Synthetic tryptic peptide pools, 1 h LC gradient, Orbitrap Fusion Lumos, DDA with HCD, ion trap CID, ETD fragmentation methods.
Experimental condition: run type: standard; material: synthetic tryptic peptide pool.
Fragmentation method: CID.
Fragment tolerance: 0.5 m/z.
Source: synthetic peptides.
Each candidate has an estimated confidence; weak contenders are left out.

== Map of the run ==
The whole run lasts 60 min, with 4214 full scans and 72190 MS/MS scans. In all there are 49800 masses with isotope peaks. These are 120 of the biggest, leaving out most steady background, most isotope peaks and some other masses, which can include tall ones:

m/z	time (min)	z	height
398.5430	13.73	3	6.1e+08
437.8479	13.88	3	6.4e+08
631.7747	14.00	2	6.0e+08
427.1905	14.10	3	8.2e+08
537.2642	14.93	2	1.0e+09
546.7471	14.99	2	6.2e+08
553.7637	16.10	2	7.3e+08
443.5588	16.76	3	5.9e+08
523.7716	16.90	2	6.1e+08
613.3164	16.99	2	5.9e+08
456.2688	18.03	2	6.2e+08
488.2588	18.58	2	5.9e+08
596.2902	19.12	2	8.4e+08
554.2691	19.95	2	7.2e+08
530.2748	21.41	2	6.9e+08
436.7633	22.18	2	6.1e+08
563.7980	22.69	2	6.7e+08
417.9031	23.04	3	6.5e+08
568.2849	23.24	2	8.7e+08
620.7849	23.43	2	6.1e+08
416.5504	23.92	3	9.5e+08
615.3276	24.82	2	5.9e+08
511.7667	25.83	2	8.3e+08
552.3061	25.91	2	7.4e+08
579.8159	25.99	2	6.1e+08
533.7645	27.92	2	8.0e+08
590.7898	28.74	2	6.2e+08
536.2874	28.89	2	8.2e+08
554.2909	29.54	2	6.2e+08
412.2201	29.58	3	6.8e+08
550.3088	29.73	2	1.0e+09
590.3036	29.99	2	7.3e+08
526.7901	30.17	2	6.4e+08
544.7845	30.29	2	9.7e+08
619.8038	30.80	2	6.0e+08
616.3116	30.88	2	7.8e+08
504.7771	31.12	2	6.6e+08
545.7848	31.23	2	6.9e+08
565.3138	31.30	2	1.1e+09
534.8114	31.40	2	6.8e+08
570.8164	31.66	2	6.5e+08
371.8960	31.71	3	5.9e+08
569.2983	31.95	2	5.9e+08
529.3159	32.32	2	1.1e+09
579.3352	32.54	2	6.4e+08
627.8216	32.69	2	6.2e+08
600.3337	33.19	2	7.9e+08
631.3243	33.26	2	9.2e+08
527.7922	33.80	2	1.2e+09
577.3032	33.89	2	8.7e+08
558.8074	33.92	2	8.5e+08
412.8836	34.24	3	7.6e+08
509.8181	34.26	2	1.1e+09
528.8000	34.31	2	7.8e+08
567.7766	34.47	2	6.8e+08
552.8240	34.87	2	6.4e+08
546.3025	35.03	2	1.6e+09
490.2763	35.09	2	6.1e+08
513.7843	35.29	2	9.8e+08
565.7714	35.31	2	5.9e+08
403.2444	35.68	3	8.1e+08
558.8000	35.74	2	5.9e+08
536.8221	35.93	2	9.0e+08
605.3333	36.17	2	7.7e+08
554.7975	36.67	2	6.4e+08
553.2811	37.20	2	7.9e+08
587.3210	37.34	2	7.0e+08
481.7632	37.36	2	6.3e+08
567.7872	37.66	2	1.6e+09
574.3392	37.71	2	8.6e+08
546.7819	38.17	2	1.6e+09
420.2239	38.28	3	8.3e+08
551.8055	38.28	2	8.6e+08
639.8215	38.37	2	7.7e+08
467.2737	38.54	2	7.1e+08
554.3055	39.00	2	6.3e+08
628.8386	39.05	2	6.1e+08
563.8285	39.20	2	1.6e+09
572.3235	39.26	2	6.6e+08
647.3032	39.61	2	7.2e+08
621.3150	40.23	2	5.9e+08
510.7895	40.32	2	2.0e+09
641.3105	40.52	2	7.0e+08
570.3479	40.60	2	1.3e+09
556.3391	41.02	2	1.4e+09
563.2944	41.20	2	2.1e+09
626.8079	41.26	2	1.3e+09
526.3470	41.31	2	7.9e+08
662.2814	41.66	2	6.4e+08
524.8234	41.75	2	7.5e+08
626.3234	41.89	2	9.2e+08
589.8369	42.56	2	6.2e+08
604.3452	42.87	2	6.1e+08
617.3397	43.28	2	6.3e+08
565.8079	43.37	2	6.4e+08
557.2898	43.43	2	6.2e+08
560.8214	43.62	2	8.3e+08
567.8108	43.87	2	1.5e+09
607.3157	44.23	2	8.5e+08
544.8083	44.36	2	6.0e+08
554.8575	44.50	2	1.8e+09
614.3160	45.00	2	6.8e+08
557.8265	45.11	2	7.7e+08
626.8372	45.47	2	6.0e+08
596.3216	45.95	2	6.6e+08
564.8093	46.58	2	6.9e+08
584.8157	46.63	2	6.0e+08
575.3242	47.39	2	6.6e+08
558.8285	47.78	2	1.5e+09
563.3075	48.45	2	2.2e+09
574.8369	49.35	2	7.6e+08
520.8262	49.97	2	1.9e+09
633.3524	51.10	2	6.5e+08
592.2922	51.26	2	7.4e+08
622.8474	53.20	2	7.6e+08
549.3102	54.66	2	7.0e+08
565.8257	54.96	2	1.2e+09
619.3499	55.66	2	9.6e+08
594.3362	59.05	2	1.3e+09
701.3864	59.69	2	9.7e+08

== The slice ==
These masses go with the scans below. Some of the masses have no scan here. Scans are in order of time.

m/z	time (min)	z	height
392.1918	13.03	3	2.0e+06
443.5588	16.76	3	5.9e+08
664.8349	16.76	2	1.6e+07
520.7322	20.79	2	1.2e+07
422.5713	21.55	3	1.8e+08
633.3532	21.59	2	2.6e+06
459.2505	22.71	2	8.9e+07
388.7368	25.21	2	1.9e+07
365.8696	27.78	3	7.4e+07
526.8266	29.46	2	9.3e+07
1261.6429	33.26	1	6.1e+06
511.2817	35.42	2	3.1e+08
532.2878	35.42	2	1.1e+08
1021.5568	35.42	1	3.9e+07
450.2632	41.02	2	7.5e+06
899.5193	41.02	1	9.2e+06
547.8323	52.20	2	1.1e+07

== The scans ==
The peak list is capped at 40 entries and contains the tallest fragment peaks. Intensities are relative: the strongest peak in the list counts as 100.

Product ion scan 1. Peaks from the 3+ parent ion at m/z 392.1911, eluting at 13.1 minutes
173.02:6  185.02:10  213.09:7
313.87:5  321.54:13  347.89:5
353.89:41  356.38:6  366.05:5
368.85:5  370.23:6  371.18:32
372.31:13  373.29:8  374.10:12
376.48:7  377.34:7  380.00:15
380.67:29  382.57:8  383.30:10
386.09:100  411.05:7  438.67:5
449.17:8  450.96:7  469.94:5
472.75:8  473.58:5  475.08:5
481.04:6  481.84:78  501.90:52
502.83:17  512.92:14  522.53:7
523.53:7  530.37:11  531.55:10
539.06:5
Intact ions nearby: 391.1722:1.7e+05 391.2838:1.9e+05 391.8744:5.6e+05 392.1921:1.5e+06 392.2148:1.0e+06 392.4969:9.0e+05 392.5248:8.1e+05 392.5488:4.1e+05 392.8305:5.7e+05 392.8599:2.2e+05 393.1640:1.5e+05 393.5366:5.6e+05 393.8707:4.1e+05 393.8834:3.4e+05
Peak identities: -
Suggested sequence: unidentified

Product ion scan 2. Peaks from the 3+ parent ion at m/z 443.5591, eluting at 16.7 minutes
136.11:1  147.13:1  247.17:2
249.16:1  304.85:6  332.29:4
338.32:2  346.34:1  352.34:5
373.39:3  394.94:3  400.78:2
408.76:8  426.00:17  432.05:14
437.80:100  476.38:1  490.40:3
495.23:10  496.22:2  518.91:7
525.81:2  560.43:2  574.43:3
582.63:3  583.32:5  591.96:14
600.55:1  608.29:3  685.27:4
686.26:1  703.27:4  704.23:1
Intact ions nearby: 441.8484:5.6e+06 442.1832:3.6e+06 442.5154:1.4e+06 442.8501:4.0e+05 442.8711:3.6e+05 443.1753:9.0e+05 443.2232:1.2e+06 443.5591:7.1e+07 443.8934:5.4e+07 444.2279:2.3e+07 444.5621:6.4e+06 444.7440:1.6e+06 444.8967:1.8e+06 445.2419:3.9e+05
Peak identities: 304.85 -> y5^2 | 332.29 -> y3 | 352.34 -> b5-H2O^2 | 373.39 -> y6^2 | 408.76 -> b6-H2O^2 | 490.40 -> b7-H2O^2 | 495.23 -> y4 | 496.22 -> y4 isotope | 518.91 -> y8^2 | 591.96 -> b9^2 | 608.29 -> y5 | 703.27 -> b5-H2O | 704.23 -> b5-H2O isotope
Suggested sequence: EYYKHLYANK (prob. 99%)

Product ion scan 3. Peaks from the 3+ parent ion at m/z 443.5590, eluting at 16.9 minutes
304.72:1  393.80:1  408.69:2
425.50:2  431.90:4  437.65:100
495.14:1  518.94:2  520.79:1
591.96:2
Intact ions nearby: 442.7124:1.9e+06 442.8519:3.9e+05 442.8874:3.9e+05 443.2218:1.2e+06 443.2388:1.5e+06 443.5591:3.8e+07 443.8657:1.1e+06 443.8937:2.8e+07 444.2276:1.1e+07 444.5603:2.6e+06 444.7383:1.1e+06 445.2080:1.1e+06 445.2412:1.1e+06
Peak identities: 408.69 -> b6-H2O^2
Suggested sequence: EYYKHLYANK (prob. 99%)

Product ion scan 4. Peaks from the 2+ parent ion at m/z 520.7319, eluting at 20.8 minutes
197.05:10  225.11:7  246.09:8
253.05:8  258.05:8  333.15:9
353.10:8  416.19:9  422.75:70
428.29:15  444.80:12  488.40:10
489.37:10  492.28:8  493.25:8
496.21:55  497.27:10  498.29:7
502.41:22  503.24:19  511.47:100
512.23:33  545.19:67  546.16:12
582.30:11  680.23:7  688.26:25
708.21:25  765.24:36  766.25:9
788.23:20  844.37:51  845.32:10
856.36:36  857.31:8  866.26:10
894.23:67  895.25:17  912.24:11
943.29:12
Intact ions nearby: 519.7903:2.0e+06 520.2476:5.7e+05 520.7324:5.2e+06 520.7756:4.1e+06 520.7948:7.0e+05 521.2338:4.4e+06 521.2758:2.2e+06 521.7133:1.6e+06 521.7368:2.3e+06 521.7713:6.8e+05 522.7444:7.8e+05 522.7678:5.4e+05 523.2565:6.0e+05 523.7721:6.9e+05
Peak identities: 246.09 -> b3 | 258.05 -> y2-H2O | 333.15 -> b4 | 511.47 -> parent-H2O^2 | 708.21 -> y6 | 765.24 -> b8 | 766.25 -> b8 isotope | 866.26 -> y8 | 894.23 -> b9 | 895.25 -> b9 isotope
Suggested sequence: SSASIGDM(ox)EK (prob. 99%)

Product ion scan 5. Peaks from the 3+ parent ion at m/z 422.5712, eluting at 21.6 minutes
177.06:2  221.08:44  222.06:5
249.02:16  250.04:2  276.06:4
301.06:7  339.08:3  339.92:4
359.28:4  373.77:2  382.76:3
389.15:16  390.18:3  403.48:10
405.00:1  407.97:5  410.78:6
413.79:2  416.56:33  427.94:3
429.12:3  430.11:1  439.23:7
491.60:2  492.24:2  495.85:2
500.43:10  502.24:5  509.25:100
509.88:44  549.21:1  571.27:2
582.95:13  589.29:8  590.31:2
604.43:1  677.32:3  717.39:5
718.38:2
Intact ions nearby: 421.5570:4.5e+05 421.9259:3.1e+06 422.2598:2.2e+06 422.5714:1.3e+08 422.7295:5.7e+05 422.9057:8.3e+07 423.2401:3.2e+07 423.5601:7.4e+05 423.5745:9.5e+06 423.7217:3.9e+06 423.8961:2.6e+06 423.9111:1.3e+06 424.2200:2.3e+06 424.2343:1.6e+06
Peak identities: 221.08 -> a2 | 249.02 -> b2 | 276.06 -> y2 | 339.08 -> b5^2 | 359.28 -> y6^2 | 389.15 -> y3 | 390.18 -> y3 isotope | 416.56 -> parent-H2O^3 | 439.23 -> b7^2 | 495.85 -> b8^2 | 500.43 -> y8-H2O^2 | 502.24 -> y4 | 509.25 -> y8^2 | 549.21 -> b4 | 571.27 -> y5-H2O | 582.95 -> y9^2 | 589.29 -> y5 | 590.31 -> y5 isotope | 677.32 -> b5 | 717.39 -> y6 | 718.38 -> y6 isotope
Suggested sequence: TFYHKSLLTR (prob. 99%)

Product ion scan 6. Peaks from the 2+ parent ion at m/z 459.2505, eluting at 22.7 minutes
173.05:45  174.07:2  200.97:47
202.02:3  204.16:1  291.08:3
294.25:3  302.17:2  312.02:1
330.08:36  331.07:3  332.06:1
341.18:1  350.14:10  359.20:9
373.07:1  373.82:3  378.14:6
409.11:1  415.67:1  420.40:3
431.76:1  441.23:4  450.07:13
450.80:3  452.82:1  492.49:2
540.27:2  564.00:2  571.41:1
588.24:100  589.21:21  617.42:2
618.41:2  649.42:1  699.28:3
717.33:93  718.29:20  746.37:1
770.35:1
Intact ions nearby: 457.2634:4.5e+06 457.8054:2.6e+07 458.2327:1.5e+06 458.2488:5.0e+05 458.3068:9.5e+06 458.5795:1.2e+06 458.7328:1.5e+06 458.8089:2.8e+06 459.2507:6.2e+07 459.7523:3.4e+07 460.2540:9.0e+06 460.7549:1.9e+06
Peak identities: 173.05 -> a2 | 200.97 -> b2 | 291.08 -> y3 | 330.08 -> b3 | 350.14 -> y7-H2O^2 | 359.20 -> y7^2 | 378.14 -> y4 | 450.07 -> parent-H2O^2 | 540.27 -> b5 | 588.24 -> y6 | 589.21 -> y6 isotope | 699.28 -> y7-H2O | 717.33 -> y7 | 718.29 -> y7 isotope
Suggested sequence: LSEPLSSGK (prob. 75%)

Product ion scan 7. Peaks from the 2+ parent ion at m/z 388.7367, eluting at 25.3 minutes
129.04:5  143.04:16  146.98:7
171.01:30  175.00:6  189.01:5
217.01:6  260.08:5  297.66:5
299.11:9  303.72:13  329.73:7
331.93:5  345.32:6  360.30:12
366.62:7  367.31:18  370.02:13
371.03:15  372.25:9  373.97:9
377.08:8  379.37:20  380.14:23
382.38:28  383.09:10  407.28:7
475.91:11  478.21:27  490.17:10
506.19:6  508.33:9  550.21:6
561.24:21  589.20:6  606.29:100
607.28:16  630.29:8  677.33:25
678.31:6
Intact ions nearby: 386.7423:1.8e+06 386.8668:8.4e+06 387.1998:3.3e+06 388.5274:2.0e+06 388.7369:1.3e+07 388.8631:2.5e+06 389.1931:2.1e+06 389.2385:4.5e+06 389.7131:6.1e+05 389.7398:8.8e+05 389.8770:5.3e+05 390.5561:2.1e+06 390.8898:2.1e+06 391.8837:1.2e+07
Peak identities: 129.04 -> y1-H2O | 143.04 -> a2 | 146.98 -> y1 | 171.01 -> b2 | 260.08 -> y2 | 299.11 -> b3 | 303.72 -> y5^2 | 370.02 -> b4 | 407.28 -> y3 | 478.21 -> y4 | 589.20 -> y5-NH3 | 606.29 -> y5 | 607.28 -> y5 isotope | 630.29 -> b6 | 677.33 -> y6 | 678.31 -> y6 isotope
Suggested sequence: VAQAFLK (prob. 99%)

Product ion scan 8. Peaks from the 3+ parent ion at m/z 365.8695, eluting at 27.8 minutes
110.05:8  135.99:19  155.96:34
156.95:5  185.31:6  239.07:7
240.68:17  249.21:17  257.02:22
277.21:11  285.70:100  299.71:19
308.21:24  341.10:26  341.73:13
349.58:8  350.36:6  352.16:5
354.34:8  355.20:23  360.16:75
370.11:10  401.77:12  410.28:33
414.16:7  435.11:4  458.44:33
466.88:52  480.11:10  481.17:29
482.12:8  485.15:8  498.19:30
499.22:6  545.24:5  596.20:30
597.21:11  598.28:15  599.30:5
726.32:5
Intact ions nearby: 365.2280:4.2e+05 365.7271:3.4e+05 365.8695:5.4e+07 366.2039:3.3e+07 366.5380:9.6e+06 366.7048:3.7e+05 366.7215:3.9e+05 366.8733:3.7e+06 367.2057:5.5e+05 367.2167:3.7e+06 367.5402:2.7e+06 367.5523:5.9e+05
Peak identities: 110.05 -> immonium H | 135.99 -> immonium Y | 155.96 -> y1 | 239.07 -> y2-H2O | 240.68 -> y4-H2O^2 | 257.02 -> y2 | 277.21 -> b2 | 299.71 -> b5^2 | 341.73 -> y6^2 | 352.16 -> y3-H2O | 360.16 -> parent-H2O^3 | 370.11 -> y3 | 410.28 -> y7^2 | 414.16 -> b3 | 466.88 -> y8^2 | 481.17 -> y4-NH3 | 482.12 -> y4-NH3 isotope | 485.15 -> b4 | 498.19 -> y4 | 499.22 -> y4 isotope | 598.28 -> b5 | 599.30 -> b5 isotope | 726.32 -> b6
Suggested sequence: YLHALQITH (prob. 99%)

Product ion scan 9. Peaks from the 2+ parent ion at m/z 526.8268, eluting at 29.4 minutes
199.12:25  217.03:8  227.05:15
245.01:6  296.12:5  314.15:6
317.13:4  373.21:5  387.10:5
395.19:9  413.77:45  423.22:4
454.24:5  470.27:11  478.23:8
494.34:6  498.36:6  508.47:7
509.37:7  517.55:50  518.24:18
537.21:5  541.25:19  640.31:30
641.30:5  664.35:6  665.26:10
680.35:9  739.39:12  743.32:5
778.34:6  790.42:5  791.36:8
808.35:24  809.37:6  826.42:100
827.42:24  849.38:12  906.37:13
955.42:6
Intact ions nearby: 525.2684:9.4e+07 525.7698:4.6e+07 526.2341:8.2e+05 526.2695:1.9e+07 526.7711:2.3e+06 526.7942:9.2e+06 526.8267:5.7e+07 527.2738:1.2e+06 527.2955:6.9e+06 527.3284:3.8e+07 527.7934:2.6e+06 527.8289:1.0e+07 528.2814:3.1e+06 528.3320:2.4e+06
Peak identities: 199.12 -> a2 | 227.05 -> b2 | 296.12 -> b3-H2O | 314.15 -> b3 | 317.13 -> y3 | 395.19 -> b4-H2O | 413.77 -> y8^2 | 454.24 -> y4 | 470.27 -> y9^2 | 494.34 -> b5-H2O | 517.55 -> parent-H2O^2 | 541.25 -> y5 | 640.31 -> y6 | 641.30 -> y6 isotope | 739.39 -> y7 | 808.35 -> y8-H2O | 826.42 -> y8 | 827.42 -> y8 isotope | 849.38 -> b8 | 906.37 -> b9
Suggested sequence: LISVVSHLGK (prob. 99%)

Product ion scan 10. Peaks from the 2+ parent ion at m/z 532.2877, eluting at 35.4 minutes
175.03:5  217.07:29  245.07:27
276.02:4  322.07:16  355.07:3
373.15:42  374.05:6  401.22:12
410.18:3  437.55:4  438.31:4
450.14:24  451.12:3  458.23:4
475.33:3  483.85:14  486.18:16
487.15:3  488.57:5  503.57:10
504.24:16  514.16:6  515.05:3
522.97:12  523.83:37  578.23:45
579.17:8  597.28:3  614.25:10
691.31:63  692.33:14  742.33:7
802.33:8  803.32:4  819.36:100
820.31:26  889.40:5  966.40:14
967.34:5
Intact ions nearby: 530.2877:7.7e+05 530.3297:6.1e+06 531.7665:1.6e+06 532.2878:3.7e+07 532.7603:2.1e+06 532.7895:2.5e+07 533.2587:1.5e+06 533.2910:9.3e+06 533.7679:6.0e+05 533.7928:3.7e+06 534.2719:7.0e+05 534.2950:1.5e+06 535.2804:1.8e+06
Peak identities: 175.03 -> y1 | 217.07 -> a2 | 245.07 -> b2 | 322.07 -> y2 | 355.07 -> b3-H2O | 373.15 -> b3 | 374.05 -> b3 isotope | 410.18 -> y6^2 | 450.14 -> y3 | 451.12 -> y3 isotope | 458.23 -> a4 | 483.85 -> y7^2 | 486.18 -> b4 | 487.15 -> b4 isotope | 522.97 -> parent-H2O^2 | 578.23 -> y4 | 579.17 -> y4 isotope | 597.28 -> b5-NH3 | 614.25 -> b5 | 691.31 -> y5 | 692.33 -> y5 isotope | 742.33 -> b6 | 802.33 -> y6-NH3 | 803.32 -> y6-NH3 isotope | 819.36 -> y6 | 820.31 -> y6 isotope | 889.40 -> b7 | 966.40 -> y7 | 967.34 -> y7 isotope
Suggested sequence: PFQLQQFR (prob. 99%)

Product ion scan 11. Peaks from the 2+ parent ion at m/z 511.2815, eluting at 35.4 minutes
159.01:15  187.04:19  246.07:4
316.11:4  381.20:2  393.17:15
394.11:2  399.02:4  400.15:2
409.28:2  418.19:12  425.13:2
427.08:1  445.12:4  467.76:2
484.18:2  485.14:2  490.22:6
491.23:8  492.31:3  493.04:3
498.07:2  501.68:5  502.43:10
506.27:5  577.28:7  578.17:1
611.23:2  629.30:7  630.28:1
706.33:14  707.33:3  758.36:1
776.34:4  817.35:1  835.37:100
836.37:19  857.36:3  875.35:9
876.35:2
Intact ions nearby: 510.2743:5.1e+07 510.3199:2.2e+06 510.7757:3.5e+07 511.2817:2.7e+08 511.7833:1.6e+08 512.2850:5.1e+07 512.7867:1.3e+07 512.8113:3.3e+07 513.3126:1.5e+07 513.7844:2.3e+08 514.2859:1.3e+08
Peak identities: 159.01 -> a2 | 187.04 -> b2 | 246.07 -> y2 | 316.11 -> b3 | 393.17 -> y3 | 394.11 -> y3 isotope | 409.28 -> y7-H2O^2 | 418.19 -> y7^2 | 427.08 -> b4-H2O | 445.12 -> b4 | 502.43 -> parent-H2O^2 | 506.27 -> y4 | 577.28 -> y5 | 578.17 -> y5 isotope | 611.23 -> b6-H2O | 629.30 -> b6 | 630.28 -> b6 isotope | 706.33 -> y6 | 707.33 -> y6 isotope | 776.34 -> b7 | 817.35 -> y7-H2O | 835.37 -> y7 | 836.37 -> y7 isotope | 857.36 -> b8-H2O | 875.35 -> b8 | 876.35 -> b8 isotope
Suggested sequence: SVEEALFVK (prob. 99%)

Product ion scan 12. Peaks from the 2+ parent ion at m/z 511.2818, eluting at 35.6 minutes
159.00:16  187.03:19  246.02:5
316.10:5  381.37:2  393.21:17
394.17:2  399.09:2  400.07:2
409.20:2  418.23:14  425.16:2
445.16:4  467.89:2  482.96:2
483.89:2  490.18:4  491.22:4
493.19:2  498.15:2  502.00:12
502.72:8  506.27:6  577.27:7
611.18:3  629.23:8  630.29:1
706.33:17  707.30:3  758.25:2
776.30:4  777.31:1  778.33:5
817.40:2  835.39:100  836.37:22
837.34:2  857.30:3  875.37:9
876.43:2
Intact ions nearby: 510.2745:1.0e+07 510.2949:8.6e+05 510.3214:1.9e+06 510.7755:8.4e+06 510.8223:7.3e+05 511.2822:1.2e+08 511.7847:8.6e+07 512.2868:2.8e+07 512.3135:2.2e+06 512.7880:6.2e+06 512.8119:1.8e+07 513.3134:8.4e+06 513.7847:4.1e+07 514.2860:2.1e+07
The same precursor as scan 11 and at about the same time. Shared peaks include scan 11's b8, y2, y3, y4, y5, y6, y7 and y7^2.
Peak identities: 159.00 -> a2 | 187.03 -> b2 | 246.02 -> y2 | 316.10 -> b3 | 393.21 -> y3 | 394.17 -> y3 isotope | 418.23 -> y7^2 | 445.16 -> b4 | 498.15 -> b5-H2O | 502.00 -> parent-H2O^2 | 506.27 -> y4 | 577.27 -> y5 | 611.18 -> b6-H2O | 629.23 -> b6 | 630.29 -> b6 isotope | 706.33 -> y6 | 707.30 -> y6 isotope | 758.25 -> b7-H2O | 776.30 -> b7 | 777.31 -> b7 isotope | 817.40 -> y7-H2O | 835.39 -> y7 | 836.37 -> y7 isotope | 857.30 -> b8-H2O | 875.37 -> b8 | 876.43 -> b8 isotope
Suggested sequence: SVEEALFVK (prob. 99%)

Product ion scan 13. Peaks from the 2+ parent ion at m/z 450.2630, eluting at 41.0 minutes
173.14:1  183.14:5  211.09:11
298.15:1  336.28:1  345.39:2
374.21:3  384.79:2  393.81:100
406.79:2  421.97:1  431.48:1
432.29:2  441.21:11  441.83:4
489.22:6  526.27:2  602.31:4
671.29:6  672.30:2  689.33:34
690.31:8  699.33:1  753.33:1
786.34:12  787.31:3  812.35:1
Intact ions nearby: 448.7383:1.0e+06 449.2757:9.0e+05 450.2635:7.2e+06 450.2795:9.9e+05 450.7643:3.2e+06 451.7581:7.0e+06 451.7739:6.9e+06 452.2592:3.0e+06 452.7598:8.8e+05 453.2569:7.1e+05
Peak identities: 183.14 -> a2 | 211.09 -> b2 | 298.15 -> b3 | 345.39 -> y6^2 | 374.21 -> y3 | 393.81 -> y7^2 | 441.21 -> parent-H2O^2 | 489.22 -> y4 | 526.27 -> b5 | 602.31 -> y5 | 671.29 -> y6-H2O | 689.33 -> y6 | 690.31 -> y6 isotope | 753.33 -> b7 | 786.34 -> y7 | 787.31 -> y7 isotope
Suggested sequence: LPSIDNIK (prob. 99%)

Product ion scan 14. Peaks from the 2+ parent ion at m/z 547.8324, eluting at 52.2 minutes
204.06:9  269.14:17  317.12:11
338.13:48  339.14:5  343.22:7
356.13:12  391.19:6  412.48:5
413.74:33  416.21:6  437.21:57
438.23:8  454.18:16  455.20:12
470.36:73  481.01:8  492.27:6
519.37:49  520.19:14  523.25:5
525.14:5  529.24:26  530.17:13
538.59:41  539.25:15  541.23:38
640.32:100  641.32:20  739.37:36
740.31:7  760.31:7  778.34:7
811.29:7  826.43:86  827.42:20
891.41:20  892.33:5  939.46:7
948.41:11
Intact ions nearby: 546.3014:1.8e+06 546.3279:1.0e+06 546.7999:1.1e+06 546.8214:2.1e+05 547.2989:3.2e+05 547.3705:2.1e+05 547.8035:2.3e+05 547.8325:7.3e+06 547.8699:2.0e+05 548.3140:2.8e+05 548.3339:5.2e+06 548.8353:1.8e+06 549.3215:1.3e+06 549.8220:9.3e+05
Compared with scan 9, the neutral mass is about 42.01 Da heavier. The peaks in common include scan 9's y3, y4, y5, y6, y7, y8, y8^2 and y9^2. Moved by the same mass: that scan's b2 to 269.14, b3 to 356.13, b8 to 891.41, b9 to 948.41.
Peak identities: 204.06 -> y2 | 269.14 -> b2 | 317.12 -> y3 | 338.13 -> b3-H2O | 356.13 -> b3 | 413.74 -> y8^2 | 454.18 -> y4 | 455.20 -> b4 | 470.36 -> y9^2 | 523.25 -> y5-H2O | 538.59 -> parent-H2O^2 | 541.23 -> y5 | 640.32 -> y6 | 641.32 -> b6 | 739.37 -> y7 | 740.31 -> y7 isotope | 760.31 -> b7-H2O | 778.34 -> b7 | 826.43 -> y8 | 827.42 -> y8 isotope | 891.41 -> b8 | 892.33 -> b8 isotope | 939.46 -> y9 | 948.41 -> b9
Suggested sequence: (ac)-LISVVSHLGK (prob. 85%)

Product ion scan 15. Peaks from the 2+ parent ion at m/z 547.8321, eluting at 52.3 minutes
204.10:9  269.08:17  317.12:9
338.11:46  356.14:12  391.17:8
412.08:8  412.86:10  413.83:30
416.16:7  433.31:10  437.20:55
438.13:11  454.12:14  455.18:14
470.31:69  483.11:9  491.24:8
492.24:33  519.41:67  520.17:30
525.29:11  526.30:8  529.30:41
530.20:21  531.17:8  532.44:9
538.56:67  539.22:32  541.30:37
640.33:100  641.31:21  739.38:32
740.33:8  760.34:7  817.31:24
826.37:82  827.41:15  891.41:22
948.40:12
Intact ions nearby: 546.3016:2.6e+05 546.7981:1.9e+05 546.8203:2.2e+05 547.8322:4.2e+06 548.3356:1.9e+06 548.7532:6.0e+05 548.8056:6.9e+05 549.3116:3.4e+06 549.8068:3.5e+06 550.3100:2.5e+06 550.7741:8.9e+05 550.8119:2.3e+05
The same precursor as scan 14 and at about the same time. The peaks in common include scan 14's y3, y4, y5, y6, y7, y8, y8^2 and y9^2.
Peak identities: 204.10 -> y2 | 269.08 -> b2 | 317.12 -> y3 | 338.11 -> b3-H2O | 356.14 -> b3 | 413.83 -> y8^2 | 454.12 -> y4 | 455.18 -> b4 | 470.31 -> y9^2 | 538.56 -> parent-H2O^2 | 541.30 -> y5 | 640.33 -> y6 | 641.31 -> b6 | 739.38 -> y7 | 740.33 -> y7 isotope | 760.34 -> b7-H2O | 826.37 -> y8 | 827.41 -> y8 isotope | 891.41 -> b8 | 948.40 -> b9
Suggested sequence: (ac)-LISVVSHLGK (prob. 85%)

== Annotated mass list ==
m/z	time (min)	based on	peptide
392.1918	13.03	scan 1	unknown
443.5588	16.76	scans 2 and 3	EYYKHLYANK
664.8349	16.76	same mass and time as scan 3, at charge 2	EYYKHLYANK
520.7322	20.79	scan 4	SSASIGDM(ox)EK
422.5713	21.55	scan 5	TFYHKSLLTR
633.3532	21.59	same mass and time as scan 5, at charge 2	TFYHKSLLTR
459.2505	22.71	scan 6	LSEPLSSGK (uncertain)
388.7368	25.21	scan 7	VAQAFLK
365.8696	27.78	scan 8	YLHALQITH
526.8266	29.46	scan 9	LISVVSHLGK
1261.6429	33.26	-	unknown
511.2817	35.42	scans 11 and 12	SVEEALFVK
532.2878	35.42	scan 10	PFQLQQFR
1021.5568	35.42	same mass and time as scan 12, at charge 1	SVEEALFVK
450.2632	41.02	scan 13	LPSIDNIK
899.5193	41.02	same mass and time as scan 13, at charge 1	LPSIDNIK
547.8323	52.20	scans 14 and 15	(ac)-LISVVSHLGK